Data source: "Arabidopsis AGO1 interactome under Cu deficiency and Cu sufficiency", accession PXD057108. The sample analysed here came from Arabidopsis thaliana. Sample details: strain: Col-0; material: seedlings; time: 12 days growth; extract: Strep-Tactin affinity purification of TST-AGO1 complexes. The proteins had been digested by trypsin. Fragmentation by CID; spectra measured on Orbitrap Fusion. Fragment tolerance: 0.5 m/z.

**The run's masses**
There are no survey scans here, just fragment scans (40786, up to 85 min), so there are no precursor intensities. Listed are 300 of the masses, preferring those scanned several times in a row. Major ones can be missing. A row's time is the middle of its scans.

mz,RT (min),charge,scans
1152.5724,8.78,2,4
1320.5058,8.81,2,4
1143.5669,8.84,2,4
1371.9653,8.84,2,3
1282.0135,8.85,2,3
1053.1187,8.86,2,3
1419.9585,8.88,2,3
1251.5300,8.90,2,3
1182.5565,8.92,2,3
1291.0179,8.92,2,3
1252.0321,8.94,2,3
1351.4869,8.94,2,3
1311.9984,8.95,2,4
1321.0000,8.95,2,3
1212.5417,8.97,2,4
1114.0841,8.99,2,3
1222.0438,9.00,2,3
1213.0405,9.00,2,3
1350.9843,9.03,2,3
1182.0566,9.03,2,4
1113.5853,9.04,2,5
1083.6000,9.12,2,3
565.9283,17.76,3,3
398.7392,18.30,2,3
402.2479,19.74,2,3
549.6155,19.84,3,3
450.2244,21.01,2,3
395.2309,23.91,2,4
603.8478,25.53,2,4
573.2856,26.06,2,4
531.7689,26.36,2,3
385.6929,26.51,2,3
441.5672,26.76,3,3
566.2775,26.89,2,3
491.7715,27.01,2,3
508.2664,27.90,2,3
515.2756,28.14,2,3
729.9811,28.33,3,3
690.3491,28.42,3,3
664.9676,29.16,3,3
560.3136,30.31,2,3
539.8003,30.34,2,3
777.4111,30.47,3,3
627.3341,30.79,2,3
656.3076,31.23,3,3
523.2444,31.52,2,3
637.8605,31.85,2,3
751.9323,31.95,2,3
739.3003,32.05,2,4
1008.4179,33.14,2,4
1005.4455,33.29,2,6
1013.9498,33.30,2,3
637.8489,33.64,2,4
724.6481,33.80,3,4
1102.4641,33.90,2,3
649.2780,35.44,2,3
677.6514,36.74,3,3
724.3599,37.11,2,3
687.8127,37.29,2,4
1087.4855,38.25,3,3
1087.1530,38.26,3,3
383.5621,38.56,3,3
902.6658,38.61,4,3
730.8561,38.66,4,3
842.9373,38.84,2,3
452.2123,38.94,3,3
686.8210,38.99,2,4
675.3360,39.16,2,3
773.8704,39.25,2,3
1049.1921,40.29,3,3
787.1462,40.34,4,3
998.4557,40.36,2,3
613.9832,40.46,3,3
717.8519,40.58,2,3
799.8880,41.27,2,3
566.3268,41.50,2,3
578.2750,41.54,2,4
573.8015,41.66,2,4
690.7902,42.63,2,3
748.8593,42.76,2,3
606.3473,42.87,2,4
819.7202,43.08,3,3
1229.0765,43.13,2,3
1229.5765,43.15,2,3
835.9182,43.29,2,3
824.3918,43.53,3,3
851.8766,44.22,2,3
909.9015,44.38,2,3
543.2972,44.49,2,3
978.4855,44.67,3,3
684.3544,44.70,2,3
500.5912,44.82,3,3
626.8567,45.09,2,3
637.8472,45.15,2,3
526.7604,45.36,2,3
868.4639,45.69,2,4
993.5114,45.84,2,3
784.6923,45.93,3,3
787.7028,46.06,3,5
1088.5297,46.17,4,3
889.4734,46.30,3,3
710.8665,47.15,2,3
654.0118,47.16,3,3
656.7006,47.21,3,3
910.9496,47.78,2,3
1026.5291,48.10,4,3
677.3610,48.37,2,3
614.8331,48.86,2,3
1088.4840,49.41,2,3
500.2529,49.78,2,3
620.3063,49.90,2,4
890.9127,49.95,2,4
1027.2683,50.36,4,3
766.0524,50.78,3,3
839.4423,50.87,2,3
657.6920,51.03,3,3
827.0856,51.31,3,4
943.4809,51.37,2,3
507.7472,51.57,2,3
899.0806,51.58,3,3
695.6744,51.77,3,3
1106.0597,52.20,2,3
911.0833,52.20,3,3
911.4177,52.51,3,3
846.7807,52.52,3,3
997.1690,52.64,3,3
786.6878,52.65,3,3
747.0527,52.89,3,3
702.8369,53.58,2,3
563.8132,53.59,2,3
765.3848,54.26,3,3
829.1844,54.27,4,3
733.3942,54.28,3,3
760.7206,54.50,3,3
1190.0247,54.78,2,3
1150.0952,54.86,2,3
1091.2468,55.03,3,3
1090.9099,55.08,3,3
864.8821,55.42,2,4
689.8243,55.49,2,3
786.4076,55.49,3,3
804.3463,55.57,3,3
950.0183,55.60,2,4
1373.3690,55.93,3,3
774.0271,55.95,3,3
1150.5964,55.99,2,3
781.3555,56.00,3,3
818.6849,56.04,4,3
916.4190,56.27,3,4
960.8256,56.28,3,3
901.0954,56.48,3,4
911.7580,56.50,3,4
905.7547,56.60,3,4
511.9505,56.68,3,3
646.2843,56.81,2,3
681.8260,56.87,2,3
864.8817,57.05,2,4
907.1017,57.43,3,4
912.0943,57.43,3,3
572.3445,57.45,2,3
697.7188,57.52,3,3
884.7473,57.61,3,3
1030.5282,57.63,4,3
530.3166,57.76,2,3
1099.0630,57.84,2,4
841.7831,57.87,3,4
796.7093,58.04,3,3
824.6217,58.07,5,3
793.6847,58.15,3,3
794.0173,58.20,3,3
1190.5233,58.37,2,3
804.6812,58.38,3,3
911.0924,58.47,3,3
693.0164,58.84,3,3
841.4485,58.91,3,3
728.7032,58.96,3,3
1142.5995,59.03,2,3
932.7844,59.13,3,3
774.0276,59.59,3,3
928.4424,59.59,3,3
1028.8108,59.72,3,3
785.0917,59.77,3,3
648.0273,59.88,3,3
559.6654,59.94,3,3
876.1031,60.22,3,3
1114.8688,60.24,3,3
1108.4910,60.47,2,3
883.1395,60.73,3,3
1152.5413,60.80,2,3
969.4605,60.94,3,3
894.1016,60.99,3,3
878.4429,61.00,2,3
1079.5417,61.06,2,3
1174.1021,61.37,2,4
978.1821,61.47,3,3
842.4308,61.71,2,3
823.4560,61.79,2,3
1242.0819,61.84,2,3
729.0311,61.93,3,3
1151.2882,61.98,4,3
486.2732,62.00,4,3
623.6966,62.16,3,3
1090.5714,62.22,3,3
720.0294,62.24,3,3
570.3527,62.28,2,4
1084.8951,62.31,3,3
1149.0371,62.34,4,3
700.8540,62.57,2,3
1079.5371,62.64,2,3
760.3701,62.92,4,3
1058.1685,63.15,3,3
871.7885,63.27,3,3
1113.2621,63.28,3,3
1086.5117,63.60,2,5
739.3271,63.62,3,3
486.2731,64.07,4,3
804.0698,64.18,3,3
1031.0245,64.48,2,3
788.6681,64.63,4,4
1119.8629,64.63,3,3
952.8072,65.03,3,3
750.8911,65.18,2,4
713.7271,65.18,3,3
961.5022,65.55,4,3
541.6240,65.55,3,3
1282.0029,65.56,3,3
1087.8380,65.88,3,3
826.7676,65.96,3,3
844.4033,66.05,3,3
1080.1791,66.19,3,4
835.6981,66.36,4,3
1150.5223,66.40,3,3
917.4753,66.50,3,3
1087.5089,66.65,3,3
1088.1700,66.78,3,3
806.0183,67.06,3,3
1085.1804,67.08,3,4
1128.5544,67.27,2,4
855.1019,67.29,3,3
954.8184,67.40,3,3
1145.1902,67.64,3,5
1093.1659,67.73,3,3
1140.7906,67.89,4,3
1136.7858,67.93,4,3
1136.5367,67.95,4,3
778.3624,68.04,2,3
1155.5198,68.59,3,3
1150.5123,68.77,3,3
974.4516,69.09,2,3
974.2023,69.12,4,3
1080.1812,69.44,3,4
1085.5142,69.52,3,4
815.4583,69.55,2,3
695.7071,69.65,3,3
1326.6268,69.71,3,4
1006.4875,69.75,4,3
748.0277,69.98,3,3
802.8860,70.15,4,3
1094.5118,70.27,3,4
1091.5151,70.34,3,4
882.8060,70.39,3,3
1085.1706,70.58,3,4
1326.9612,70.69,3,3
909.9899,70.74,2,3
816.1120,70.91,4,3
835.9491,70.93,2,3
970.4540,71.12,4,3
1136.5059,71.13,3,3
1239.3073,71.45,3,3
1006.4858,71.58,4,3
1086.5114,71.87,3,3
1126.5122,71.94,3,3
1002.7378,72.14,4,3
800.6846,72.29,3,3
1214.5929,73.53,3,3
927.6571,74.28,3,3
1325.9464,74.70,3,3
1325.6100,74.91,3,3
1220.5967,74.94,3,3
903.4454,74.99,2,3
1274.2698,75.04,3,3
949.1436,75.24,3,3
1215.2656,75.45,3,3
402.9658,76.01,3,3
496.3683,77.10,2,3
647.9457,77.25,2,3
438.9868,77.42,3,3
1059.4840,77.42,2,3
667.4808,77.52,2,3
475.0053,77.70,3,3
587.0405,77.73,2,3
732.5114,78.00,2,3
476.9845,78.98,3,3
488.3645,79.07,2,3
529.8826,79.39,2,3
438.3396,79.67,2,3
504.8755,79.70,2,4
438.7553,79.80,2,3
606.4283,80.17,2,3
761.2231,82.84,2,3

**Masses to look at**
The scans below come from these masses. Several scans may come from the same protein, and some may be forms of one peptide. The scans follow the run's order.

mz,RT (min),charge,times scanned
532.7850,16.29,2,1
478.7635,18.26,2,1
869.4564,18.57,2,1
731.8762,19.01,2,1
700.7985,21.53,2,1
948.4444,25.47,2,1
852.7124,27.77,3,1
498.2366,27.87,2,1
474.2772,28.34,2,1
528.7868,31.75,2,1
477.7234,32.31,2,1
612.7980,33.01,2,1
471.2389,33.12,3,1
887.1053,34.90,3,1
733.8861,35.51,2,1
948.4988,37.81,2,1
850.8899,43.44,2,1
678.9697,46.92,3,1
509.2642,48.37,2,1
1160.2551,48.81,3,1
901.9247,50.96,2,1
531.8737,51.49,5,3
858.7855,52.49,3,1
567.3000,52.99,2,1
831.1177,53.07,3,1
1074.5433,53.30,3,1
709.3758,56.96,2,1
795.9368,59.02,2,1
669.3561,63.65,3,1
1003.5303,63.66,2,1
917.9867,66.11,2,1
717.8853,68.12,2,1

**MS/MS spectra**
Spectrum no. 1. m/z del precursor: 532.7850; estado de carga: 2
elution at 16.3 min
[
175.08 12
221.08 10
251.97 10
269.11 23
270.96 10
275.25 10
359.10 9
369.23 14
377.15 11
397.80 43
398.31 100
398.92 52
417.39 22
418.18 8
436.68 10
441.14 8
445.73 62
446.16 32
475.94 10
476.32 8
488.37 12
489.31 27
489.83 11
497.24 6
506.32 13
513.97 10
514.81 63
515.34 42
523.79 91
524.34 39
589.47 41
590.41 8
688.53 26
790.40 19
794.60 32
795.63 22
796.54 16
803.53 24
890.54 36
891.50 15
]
ID: SSSDVTNVKK
Confidence: 0.99
Other contenders: none in contention
From: Nucleoporin-like protein (At5g20200, F4K465)
Interpreted peaks: 275.25 is y2 +KK, 488.37 is y4 +NV, 589.47 is y5 +T, 688.53 is y6 +V, 803.53 is y7 +D, 890.54 is y8 +S, 445.73 is y8++, 489.31 is y9++ +S, 175.08 is b2 +SS, 377.15 is b4 +SD, 476.32 is b5 +V, 790.40 is b8 +TNV, 359.10 is b4-H2O, 523.79 is precursor-H2O++, 590.41 is y5 isotope, 891.50 is y8 isotope

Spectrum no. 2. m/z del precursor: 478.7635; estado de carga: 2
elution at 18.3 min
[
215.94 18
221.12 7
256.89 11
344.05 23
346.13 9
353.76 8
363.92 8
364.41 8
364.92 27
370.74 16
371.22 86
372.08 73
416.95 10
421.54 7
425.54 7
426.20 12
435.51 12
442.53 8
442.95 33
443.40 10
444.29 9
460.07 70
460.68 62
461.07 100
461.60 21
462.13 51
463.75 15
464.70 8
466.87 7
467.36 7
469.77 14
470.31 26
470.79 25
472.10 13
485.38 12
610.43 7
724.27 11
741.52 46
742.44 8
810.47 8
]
ID: SQQQPLQK
Confidence: 0.98
Other contenders: none in contention
From: Flowering time control protein FCA (FCA, O04425)
Interpreted peaks: 485.38 is y4, 741.52 is y6 +QQ, 371.22 is y6++, 215.94 is b2 +SQ, 344.05 is b3 +Q, 472.10 is b4 +Q, 810.47 is b7 +PLQ, 724.27 is y6-NH3, 469.77 is precursor-H2O++, 742.44 is y6 isotope

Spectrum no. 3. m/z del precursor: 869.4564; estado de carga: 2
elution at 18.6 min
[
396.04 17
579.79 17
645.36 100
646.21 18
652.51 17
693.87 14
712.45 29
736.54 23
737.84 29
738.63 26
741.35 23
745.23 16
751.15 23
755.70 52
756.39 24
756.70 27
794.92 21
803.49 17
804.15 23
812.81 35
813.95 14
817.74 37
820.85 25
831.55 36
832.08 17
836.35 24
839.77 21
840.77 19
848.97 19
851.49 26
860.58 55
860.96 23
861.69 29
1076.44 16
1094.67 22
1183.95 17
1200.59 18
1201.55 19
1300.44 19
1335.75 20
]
ID: IHTSVNANQKPNGTTR
Confidence: 0.90
Other contenders: none in contention
From: Nuclear pore complex protein NUP98A (NUP98A, Q8RY25)
Interpreted peaks: 645.36 is y6, 1200.59 is y11, 693.87 is y13++ +SV, 812.81 is y15++ +HT, 652.51 is b6, 756.39 is y7-NH3, 1076.44 is b10-NH3, 860.58 is precursor-H2O++, 646.21 is y6 isotope

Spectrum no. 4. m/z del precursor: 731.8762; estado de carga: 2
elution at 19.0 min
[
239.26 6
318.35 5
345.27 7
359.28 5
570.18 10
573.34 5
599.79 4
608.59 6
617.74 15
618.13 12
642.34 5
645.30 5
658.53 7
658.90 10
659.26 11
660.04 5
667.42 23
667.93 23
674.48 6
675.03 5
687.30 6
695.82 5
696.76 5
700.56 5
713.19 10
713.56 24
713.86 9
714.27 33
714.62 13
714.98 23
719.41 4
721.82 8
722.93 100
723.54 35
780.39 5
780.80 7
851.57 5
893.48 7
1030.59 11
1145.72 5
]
ID: EQRPTAPLHDNGK
Confidence: 0.99
Other contenders: none in contention
From: Nuclear pore complex protein NUP98A (NUP98A, Q8RY25)
Interpreted peaks: 318.35 is y3 +NGK, 570.18 is y5 +HD, 851.57 is y8 +APL, 667.42 is y12++, 893.48 is b8, 1030.59 is b9 +H, 1145.72 is b10 +D, 722.93 is precursor-H2O++

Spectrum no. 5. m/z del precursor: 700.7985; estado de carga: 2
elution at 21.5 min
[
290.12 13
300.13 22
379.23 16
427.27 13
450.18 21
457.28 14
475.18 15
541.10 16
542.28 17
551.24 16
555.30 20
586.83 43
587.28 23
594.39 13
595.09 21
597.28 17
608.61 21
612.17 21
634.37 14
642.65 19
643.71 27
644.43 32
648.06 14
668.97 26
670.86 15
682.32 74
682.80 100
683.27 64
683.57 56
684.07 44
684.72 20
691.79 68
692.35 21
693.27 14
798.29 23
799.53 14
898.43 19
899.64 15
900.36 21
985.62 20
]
ID: SPDMATDAANHDR
Confidence: 0.99
Other contenders: none in contention
From: Nuclear pore complex protein NUP98A (NUP98A, Q8RY25)
Interpreted peaks: 290.12 is y2 +DR, 427.27 is y3 +H, 541.10 is y4 +N, 612.17 is y5 +A, 683.27 is y6 +A, 798.29 is y7 +D, 450.18 is y8++ +T, 551.24 is y10++ +MA, 300.13 is b3 +SPD, 691.79 is precursor-H2O++

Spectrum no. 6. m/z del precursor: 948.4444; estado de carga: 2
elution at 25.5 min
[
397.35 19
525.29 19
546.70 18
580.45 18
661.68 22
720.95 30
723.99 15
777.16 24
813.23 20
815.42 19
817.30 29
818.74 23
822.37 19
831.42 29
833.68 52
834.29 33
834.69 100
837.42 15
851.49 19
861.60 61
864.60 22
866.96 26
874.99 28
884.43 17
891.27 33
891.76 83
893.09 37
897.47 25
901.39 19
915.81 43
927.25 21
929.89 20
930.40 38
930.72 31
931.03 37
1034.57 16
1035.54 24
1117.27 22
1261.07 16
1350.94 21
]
ID: FSSQGEVQGDTVDKQDR
Confidence: 0.90
Other contenders: none in contention
From: Rho-N domain-containing protein 1, chloroplastic (RHON1, Q94K75)
Interpreted peaks: 546.70 is y4, 661.68 is y5 +D, 861.60 is y7 +TV, 1261.07 is y11, 723.99 is y13++ +GE, 874.99 is y16++ +SSQ, 1035.54 is b10, 1350.94 is b13 +TVD

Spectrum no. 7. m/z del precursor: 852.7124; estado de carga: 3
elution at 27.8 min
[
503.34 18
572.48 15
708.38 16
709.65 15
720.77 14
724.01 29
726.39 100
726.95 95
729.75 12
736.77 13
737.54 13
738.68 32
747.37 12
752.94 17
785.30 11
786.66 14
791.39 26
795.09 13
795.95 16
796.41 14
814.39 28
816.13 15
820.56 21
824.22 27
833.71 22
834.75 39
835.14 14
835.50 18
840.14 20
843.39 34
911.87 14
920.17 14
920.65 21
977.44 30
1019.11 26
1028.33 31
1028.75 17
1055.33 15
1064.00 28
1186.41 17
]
ID: SPDMATDAANHDRNGNGELGATGER
Confidence: 0.80
Other contenders: none in contention
From: Nuclear pore complex protein NUP98A (NUP98A, Q8RY25), if the peptide is right
Interpreted peaks: 920.17 is y18++, 977.44 is y19++ +D, 1028.33 is y20++ +T, 709.65 is y21+++ +A, 1186.41 is y23++ +DM, 834.75 is b16++, 814.39 is y8-H2O

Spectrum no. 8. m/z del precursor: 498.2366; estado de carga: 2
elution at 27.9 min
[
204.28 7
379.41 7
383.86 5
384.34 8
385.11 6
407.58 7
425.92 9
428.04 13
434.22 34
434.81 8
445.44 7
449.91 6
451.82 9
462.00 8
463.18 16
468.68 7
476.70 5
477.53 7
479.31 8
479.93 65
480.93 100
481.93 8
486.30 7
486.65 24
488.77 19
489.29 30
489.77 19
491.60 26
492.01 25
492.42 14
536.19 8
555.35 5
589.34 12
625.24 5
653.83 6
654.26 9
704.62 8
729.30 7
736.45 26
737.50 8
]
ID: AGMFENAQK
Confidence: 0.99
Other contenders: none in contention
From: Small ribosomal subunit protein mS78 (rPPR3a) (At1g55890, Q9LG23)
Interpreted peaks: 589.34 is y5, 736.45 is y6 +F, 434.22 is y7++ +M, 536.19 is b5, 489.29 is precursor-H2O++, 737.50 is y6 isotope

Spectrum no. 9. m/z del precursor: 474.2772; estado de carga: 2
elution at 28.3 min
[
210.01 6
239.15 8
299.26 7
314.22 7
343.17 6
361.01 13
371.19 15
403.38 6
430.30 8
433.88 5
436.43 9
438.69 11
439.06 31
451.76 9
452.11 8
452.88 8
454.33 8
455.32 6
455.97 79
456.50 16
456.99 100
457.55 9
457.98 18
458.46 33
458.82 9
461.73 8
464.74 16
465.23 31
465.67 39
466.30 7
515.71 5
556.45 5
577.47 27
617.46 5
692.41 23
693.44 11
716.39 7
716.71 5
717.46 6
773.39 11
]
ID: VRDFVVGR
Confidence: 0.99
Other contenders: none in contention
From: Nuclear pore complex protein NUP98A (NUP98A, Q8RY25)
Interpreted peaks: 430.30 is y4, 577.47 is y5 +F, 692.41 is y6 +D, 371.19 is b3 +VRD, 617.46 is b5 +FV, 716.39 is b6 +V, 773.39 is b7 +G, 314.22 is y3-NH3, 239.15 is b2-NH3, 343.17 is a3, 465.67 is precursor-H2O++, 693.44 is y6 isotope

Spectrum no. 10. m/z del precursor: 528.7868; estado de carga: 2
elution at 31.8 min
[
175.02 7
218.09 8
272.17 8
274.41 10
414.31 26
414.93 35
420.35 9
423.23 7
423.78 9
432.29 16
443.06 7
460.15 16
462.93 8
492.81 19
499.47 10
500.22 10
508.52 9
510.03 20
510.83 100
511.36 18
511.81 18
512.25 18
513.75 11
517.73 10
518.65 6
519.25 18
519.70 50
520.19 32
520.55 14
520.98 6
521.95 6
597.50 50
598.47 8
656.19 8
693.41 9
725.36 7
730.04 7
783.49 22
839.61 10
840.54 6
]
ID: GC[Carbamidomethyl]NQPLIVR
Confidence: 0.99
Other contenders: none in contention
From: Flowering time control protein FCA (FCA, O04425)
Interpreted peaks: 175.02 is y1 +R, 274.41 is y2 +V, 597.50 is y5 +PLI, 725.36 is y6 +Q, 839.61 is y7 +N, 420.35 is y7++, 218.09 is b2 +GC[Carbamidomethyl], 460.15 is b4 +NQ, 783.49 is b7 +PLI, 443.06 is b4-NH3, 432.29 is a4, 500.22 is y4 or y8++, 519.70 is precursor-H2O++, 598.47 is y5 isotope, 840.54 is y7 isotope

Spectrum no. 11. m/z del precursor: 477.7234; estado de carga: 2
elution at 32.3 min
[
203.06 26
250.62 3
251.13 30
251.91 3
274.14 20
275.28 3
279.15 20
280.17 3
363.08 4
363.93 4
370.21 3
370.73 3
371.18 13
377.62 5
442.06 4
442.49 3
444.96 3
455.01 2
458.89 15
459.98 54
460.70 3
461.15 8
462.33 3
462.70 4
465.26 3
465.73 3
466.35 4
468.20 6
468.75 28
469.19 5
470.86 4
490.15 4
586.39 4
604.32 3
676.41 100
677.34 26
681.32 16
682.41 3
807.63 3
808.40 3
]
ID: FMGETDVR
Confidence: 0.95
Other contenders: none in contention
From: Nuclear pore complex protein NUP98A (NUP98A, Q8RY25)
Interpreted peaks: 274.14 is y2 +VR, 490.15 is y4 +TD, 676.41 is y6 +GE, 279.15 is b2 +FM, 465.26 is b4 +GE, 681.32 is b6 +TD, 371.18 is y3-H2O, 251.13 is a2, 468.75 is precursor-H2O++, 677.34 is y6 isotope, 682.41 is b6 isotope

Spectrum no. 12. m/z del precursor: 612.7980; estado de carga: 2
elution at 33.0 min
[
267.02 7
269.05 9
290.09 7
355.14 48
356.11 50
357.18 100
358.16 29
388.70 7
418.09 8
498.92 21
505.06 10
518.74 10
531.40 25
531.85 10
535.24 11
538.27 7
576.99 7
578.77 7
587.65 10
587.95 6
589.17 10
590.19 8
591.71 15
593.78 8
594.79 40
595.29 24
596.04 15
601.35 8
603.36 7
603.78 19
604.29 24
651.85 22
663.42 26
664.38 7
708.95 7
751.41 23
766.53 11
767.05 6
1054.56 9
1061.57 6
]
ID: LGSSEGYLQDR
Confidence: 0.90
Other contenders: none in contention
From: RNA recognition motif (RRM)-containing protein (ATSPEN2, F4JRD9)
Interpreted peaks: 290.09 is y2 +DR, 418.09 is y3 +Q, 751.41 is y6 +GYL, 1054.56 is y9 +SSE, 531.40 is y4 or b6, 603.78 is precursor-H2O++

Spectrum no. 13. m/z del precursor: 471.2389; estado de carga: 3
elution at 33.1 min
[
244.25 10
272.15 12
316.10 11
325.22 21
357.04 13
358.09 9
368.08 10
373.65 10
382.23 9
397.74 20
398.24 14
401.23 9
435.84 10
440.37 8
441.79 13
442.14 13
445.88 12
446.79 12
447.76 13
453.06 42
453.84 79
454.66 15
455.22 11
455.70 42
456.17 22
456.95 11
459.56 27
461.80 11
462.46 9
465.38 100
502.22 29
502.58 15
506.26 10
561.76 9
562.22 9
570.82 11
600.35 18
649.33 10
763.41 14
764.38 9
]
ID: LRQSDYFTEPR
Confidence: 0.99
Other contenders: none in contention
From: Nuclear pore complex protein NUP98A (NUP98A, Q8RY25)
Interpreted peaks: 272.15 is y2 +PR, 401.23 is y3 +E, 502.22 is y4 +T, 649.33 is y5 +F, 325.22 is y5++, 398.24 is b3 +LRQ, 600.35 is b5 +SD, 763.41 is b6 +Y, 382.23 is b6++, 455.70 is b7++ +F, 506.26 is b8++ +T, 570.82 is b9++ +E, 465.38 is precursor-H2O+++, 764.38 is b6 isotope

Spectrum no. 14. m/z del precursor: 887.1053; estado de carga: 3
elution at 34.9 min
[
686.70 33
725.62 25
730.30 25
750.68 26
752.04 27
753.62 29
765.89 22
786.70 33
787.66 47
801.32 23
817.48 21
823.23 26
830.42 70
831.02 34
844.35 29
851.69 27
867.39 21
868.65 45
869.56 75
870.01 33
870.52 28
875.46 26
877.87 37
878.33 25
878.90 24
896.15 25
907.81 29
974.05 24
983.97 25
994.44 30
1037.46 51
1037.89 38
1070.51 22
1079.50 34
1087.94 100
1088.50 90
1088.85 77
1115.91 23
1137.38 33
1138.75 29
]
ID: unassigned

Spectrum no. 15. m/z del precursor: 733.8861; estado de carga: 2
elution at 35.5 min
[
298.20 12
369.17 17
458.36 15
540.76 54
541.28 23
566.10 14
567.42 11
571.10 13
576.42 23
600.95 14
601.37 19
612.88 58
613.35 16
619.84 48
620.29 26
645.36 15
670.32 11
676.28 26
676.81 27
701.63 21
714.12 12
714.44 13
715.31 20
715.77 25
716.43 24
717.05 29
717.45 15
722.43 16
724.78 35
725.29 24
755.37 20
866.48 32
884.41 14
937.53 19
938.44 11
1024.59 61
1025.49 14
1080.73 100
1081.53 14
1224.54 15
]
ID: LESISAMPAYKEK
Confidence: 0.90
Other contenders: none in contention
From: Nuclear pore complex protein NUP98A (NUP98A, Q8RY25)
Interpreted peaks: 567.42 is y4, 866.48 is y7 +MPA, 937.53 is y8 +A, 1024.59 is y9 +S, 1224.54 is y11 +SI, 612.88 is y11++, 601.37 is b6, 620.29 is y5-H2O, 714.44 is b7-H2O, 724.78 is precursor-H2O++, 938.44 is y8 isotope, 1025.49 is y9 isotope

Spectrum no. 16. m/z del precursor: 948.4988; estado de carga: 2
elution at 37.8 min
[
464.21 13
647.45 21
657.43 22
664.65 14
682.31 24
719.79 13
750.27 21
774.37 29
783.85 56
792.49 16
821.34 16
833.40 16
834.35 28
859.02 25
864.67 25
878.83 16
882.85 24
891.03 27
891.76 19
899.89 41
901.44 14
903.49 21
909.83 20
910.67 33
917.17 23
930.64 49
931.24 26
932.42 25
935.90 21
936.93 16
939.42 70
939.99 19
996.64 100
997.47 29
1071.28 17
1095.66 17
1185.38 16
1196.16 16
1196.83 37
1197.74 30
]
ID: EAEVGTLTVPTHSSQIAR
Confidence: 0.90
Other contenders: none in contention
From: Nucleoporin-like protein (At5g20200, F4K465)
Interpreted peaks: 899.89 is y8, 996.64 is y9 +P, 1095.66 is y10 +V, 1196.83 is y11 +T, 939.42 is precursor-H2O++, 997.47 is y9 isotope, 1197.74 is y11 isotope

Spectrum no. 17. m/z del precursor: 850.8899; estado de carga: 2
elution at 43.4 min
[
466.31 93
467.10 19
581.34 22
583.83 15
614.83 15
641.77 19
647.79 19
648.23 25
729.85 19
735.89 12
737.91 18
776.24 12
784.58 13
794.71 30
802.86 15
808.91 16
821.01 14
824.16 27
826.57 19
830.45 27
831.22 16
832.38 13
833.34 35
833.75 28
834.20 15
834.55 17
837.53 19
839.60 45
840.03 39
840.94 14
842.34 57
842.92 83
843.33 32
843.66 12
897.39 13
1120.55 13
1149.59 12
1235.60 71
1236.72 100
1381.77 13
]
ID: NYEELRWEDYQR
Confidence: 0.90
Other contenders: none in contention
From: Nuclear pore complex protein NUP98A (NUP98A, Q8RY25)
Interpreted peaks: 466.31 is y3 +YQR, 581.34 is y4 +D, 648.23 is y9++, 1120.55 is b8, 1235.60 is b9 +D, 842.34 is precursor-H2O++

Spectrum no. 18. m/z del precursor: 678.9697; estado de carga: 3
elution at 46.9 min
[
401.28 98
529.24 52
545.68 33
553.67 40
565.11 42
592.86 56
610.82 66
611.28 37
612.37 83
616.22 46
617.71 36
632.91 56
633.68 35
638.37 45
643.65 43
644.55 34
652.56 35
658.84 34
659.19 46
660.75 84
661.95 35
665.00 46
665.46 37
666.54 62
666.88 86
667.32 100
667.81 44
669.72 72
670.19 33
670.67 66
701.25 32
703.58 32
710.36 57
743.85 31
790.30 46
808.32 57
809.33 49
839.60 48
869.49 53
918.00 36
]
ID: unidentified

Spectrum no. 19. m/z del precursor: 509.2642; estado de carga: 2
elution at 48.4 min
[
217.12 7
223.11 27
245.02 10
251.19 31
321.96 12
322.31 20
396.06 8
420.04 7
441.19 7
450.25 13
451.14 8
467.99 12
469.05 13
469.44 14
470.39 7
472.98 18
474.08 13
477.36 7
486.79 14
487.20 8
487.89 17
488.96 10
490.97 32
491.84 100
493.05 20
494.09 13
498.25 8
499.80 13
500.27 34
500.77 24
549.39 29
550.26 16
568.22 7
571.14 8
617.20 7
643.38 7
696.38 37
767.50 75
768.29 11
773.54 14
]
ID: SYAFVQFR
Confidence: 0.99
Other contenders: none in contention
From: RNA recognition motif (RRM)-containing protein (ATSPEN2, F4JRD9)
Interpreted peaks: 450.25 is y3 +QFR, 549.39 is y4 +V, 767.50 is y6 +AF, 251.19 is b2 +SY, 469.44 is b4 +AF, 568.22 is b5 +V, 223.11 is a2, 441.19 is a4, 321.96 is b3 or y2, 696.38 is y5 or b6, 500.27 is precursor-H2O++

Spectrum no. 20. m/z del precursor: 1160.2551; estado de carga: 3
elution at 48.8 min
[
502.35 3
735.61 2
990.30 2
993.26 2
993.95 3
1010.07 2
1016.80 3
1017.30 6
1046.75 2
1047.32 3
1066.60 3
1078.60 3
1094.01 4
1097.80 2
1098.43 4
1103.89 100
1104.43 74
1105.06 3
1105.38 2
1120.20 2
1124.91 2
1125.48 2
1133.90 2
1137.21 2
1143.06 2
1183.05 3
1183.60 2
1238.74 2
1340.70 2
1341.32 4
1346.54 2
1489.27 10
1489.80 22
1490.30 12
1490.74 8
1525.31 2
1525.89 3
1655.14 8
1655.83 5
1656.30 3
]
ID: AVPYAPTVEADTGTGTQPAGKLESISAMPAYKEK
Confidence: 0.60
Other contenders: none in contention
From: Nuclear pore complex protein NUP98A (NUP98A, Q8RY25), if the peptide is right
Interpreted peaks: 735.61 is y6, 1104.43 is y21++, 1183.05 is y23++ +TG, 1489.27 is y29++, 993.26 is y29+++, 1655.14 is y32++ +PYA, 502.35 is b5

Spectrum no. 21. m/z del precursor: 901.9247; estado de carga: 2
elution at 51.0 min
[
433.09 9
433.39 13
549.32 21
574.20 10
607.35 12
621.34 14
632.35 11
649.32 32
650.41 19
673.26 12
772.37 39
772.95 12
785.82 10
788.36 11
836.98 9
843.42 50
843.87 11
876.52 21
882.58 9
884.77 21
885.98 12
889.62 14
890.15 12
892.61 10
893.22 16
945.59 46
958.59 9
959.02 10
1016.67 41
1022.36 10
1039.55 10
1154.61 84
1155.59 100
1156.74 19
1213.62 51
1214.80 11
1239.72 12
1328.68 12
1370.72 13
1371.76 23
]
ID: KDYEIPQFSFDGSNR
Confidence: 0.60
Other contenders: none in contention
From: Nucleoporin-like protein (At5g20200, F4K465), if the peptide is right
Interpreted peaks: 433.39 is y4, 1154.61 is y10, 649.32 is b5, 1370.72 is b11, 1039.55 is y9-H2O, 632.35 is b5-NH3, 621.34 is a5, 893.22 is precursor-H2O++

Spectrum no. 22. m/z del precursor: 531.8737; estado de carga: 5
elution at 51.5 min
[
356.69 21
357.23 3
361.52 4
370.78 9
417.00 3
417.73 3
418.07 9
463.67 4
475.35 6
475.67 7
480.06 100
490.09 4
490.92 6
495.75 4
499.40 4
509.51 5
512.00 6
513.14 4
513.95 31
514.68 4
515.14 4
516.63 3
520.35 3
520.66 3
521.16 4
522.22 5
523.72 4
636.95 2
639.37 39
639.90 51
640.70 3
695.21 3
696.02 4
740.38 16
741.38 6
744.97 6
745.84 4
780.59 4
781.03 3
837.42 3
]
ID: unknown

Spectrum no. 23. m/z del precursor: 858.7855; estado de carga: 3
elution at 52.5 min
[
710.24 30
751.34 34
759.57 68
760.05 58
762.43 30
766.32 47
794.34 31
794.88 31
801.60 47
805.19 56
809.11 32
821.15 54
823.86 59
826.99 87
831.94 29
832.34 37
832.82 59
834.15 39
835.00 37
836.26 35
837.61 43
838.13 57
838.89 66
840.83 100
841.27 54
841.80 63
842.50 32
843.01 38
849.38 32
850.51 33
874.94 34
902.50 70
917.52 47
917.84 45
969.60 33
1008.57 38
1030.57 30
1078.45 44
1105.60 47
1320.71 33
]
ID: no reliable match

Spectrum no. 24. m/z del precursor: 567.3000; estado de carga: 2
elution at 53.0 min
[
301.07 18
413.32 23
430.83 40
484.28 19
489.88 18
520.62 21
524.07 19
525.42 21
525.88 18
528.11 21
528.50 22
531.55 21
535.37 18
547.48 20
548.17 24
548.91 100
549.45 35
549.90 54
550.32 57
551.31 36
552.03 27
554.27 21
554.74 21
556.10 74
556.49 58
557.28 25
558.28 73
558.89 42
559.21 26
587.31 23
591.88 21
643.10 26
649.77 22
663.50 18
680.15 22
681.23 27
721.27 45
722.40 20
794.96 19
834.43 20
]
ID: DALLASDMGLK
Confidence: 0.90
Other contenders: none in contention
From: Auxin response factor 7 (ARF7, P93022)
Interpreted peaks: 721.27 is y7, 834.43 is y8 +L, 413.32 is b4, 484.28 is b5 +A, 558.28 is precursor-H2O++, 722.40 is y7 isotope

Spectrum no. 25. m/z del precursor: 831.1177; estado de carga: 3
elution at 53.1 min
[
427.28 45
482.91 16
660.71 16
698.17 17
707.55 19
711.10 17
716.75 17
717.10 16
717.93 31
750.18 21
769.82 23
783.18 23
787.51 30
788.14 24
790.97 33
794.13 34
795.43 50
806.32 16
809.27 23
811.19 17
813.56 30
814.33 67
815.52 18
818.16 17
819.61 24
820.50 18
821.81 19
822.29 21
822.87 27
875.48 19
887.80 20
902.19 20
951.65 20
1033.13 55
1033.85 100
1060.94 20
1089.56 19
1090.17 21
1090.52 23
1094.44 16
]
ID: unknown

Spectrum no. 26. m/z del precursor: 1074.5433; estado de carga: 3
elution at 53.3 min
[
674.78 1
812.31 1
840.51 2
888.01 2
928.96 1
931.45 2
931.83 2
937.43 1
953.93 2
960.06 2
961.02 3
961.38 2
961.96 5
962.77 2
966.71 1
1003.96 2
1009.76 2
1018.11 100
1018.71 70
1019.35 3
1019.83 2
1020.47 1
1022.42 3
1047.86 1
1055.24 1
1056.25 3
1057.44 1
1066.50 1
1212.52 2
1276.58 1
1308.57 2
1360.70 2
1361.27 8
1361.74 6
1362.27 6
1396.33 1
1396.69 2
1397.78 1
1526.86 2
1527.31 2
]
ID: AVPYAPTVEADTGTGTQPAGKLESISAMPAYK
Confidence: 0.60
Other contenders: none in contention
From: Nuclear pore complex protein NUP98A (NUP98A, Q8RY25), if the peptide is right
Interpreted peaks: 1360.70 is y27++, 931.45 is y28+++ +A, 1018.11 is y30+++ +PY

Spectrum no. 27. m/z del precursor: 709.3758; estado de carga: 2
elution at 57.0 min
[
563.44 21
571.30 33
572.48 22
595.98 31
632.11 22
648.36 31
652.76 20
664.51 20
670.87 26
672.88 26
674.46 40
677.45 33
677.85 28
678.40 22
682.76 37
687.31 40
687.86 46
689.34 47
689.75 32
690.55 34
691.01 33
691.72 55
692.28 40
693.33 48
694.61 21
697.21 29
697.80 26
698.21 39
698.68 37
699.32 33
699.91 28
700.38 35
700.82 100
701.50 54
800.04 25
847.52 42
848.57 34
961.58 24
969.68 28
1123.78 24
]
ID: FFYLGTPASLSSK
Confidence: 0.90
Other contenders: none in contention
From: Uncharacterized protein At1g21370 (Q84W62)
Interpreted peaks: 689.34 is y7, 847.52 is y9 +GT, 1123.78 is y11 +YL, 571.30 is b4, 700.82 is precursor-H2O++

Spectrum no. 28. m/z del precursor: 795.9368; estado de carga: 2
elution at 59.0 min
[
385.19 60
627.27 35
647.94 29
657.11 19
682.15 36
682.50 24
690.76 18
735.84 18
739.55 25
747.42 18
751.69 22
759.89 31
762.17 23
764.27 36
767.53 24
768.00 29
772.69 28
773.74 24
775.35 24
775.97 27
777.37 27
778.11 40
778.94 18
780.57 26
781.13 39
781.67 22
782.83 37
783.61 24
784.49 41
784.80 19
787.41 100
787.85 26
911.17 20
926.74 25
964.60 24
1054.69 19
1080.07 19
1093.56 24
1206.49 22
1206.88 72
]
ID: RLDLESLVQFNTR
Confidence: 0.99
Other contenders: none in contention
From: Nuclear pore complex protein NUP98A (NUP98A, Q8RY25)
Interpreted peaks: 764.27 is y6, 964.60 is y8 +SL, 1093.56 is y9 +E, 1206.88 is y10 +L, 385.19 is b3 +RLD, 627.27 is b5 +LE, 926.74 is b8 +SLV, 1054.69 is b9 +Q, 747.42 is y6-NH3, 787.41 is precursor-H2O++

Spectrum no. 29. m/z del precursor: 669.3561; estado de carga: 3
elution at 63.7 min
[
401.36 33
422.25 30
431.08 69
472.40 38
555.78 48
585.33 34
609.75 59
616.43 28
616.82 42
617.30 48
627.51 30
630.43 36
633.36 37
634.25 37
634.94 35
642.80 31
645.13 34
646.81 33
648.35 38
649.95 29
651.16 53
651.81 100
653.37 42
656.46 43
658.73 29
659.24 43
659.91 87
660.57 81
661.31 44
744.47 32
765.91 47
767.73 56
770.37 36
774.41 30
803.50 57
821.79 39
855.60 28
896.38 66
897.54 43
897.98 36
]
ID: YANQALLSGC[Carbamidomethyl]SAGGLAAILR
Confidence: 0.90
Other contenders: none in contention
From: Pectin acetylesterase 12 (PAE12, Q9SFF6)
Interpreted peaks: 401.36 is y3 +ILR, 472.40 is y4 +A, 656.46 is y6 +LA, 770.37 is y8 +GG, 617.30 is y13++, 765.91 is y16++ +ALL, 661.31 is b6, 774.41 is b7 +L, 803.50 is b17++

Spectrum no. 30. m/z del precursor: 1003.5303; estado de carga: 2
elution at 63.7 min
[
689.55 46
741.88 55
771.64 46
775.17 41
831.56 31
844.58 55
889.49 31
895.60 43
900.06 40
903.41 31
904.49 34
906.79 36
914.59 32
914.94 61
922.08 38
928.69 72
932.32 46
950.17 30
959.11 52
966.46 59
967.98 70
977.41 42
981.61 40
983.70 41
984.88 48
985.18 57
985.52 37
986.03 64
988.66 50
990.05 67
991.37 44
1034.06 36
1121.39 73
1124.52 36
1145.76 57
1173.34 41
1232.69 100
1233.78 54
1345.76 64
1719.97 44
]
ID: YANQALLSGC[Carbamidomethyl]SAGGLAAILR
Confidence: 0.90
Other contenders: none in contention
From: Pectin acetylesterase 12 (PAE12, Q9SFF6)
Interpreted peaks: 928.69 is y10, 1145.76 is y12 +GC[Carbamidomethyl], 1232.69 is y13 +S, 1345.76 is y14 +L, 922.08 is y19++, 844.58 is b8-NH3, 1233.78 is y13 isotope

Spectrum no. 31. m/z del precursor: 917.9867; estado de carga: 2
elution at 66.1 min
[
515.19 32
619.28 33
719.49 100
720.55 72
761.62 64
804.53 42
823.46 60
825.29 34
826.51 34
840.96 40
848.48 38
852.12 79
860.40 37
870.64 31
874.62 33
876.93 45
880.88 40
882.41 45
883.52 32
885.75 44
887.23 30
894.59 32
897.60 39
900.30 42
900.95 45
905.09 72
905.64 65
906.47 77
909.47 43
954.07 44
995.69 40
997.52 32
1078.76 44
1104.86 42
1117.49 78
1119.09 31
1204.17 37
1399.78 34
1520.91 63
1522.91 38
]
ID: NAEPSEVLYIGFPASLK
Confidence: 0.90
Other contenders: none in contention
From: RNA recognition motif (RRM)-containing protein (ATSPEN2, F4JRD9)
Interpreted peaks: 515.19 is y5, 719.49 is y7 +GF, 995.69 is y9 +YI, 1520.91 is y14, 909.47 is precursor-H2O++

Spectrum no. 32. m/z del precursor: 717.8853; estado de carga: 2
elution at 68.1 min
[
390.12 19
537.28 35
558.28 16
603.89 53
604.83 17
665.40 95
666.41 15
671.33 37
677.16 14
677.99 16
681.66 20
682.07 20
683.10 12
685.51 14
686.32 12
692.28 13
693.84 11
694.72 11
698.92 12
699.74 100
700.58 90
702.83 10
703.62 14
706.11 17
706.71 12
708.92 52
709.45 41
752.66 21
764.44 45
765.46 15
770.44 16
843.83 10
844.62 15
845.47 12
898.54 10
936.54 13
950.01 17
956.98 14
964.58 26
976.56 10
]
Relative to scan 28, this peptide measures about 156.10 Da lighter. The peaks in common include scan 28's y6 and y8. Moved by the same mass: that scan's b8 to 770.44 (b7 here), b9 to 898.54 (b8 here).
ID: LDLESLVQFNTR
Confidence: 0.99
Other contenders: none in contention
From: Nuclear pore complex protein NUP98A (NUP98A, Q8RY25)
Interpreted peaks: 390.12 is y3 +NTR, 537.28 is y4 +F, 665.40 is y5 +Q, 764.44 is y6 +V, 964.58 is y8 +SL, 603.89 is y10++ +LE, 558.28 is b5, 671.33 is b6 +L, 770.44 is b7 +V, 898.54 is b8 +Q, 708.92 is precursor-H2O++, 666.41 is y5 isotope, 765.46 is y6 isotope

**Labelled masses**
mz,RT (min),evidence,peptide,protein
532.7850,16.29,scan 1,SSSDVTNVKK,Nucleoporin-like protein (F4K465)
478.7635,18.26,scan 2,SQQQPLQK,FCA
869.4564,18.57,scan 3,IHTSVNANQKPNGTTR,NUP98A
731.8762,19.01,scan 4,EQRPTAPLHDNGK,NUP98A
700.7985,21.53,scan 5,SPDMATDAANHDR,NUP98A
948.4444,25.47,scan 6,FSSQGEVQGDTVDKQDR,RHON1
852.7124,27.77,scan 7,SPDMATDAANHDRNGNGELGATGER (uncertain),"NUP98A, if the peptide is right"
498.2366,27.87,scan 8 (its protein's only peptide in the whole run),AGMFENAQK,At1g55890 (rests on one peptide)
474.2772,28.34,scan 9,VRDFVVGR,NUP98A
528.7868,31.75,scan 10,GC[Carbamidomethyl]NQPLIVR,FCA
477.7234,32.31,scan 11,FMGETDVR,NUP98A
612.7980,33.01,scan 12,LGSSEGYLQDR,ATSPEN2
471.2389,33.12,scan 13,LRQSDYFTEPR,NUP98A
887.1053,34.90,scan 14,unknown,-
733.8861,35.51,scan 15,LESISAMPAYKEK,NUP98A
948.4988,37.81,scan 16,EAEVGTLTVPTHSSQIAR,Nucleoporin-like protein (F4K465)
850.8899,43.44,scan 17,NYEELRWEDYQR,NUP98A
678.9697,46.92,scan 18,unknown,-
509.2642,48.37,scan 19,SYAFVQFR,ATSPEN2
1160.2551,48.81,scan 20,AVPYAPTVEADTGTGTQPAGKLESISAMPAYKEK (uncertain),"NUP98A, if the peptide is right"
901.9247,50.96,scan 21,KDYEIPQFSFDGSNR (uncertain),"Nucleoporin-like protein (F4K465), if the peptide is right"
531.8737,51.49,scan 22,unknown,-
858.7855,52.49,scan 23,unknown,-
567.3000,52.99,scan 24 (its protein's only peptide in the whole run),DALLASDMGLK,ARF7 (rests on one peptide)
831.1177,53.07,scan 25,unknown,-
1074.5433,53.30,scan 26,AVPYAPTVEADTGTGTQPAGKLESISAMPAYK (uncertain),"NUP98A, if the peptide is right"
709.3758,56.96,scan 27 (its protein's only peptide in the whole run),FFYLGTPASLSSK,Uncharacterized protein At1g21370 (Q84W62) (rests on one peptide)
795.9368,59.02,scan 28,RLDLESLVQFNTR,NUP98A
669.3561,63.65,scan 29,YANQALLSGC[Carbamidomethyl]SAGGLAAILR,PAE12
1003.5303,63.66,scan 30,YANQALLSGC[Carbamidomethyl]SAGGLAAILR,PAE12
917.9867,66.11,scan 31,NAEPSEVLYIGFPASLK,ATSPEN2
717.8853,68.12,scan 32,LDLESLVQFNTR,NUP98A

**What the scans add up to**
- Scans 1 and 16: 2 peptides of Nucleoporin-like protein (At5g20200, F4K465). These scans cover residues 445-462 and 502-511 of its 762 residues. Scan 21 may belong here too.
- Scans 2 and 10: 2 peptides of Flowering time control protein FCA (FCA, O04425). These scans cover residues 279-287 and 492-499 of its 747 residues.
- Scans 3, 4, 5, 9, 11, 13, 15, 17, 28 and 32: 10 peptides of Nuclear pore complex protein NUP98A (NUP98A, Q8RY25). These scans cover residues 369-393, 791-816, 829-844, 883-893, 911-918 and 926-946 of its 1041 residues. Scans 7, 20 and 26 may belong here too.
- Scans 12, 19 and 31: 3 peptides of RNA recognition motif (RRM)-containing protein (ATSPEN2, F4JRD9). These scans cover residues 146-162, 188-195 and 250-260 of its 823 residues.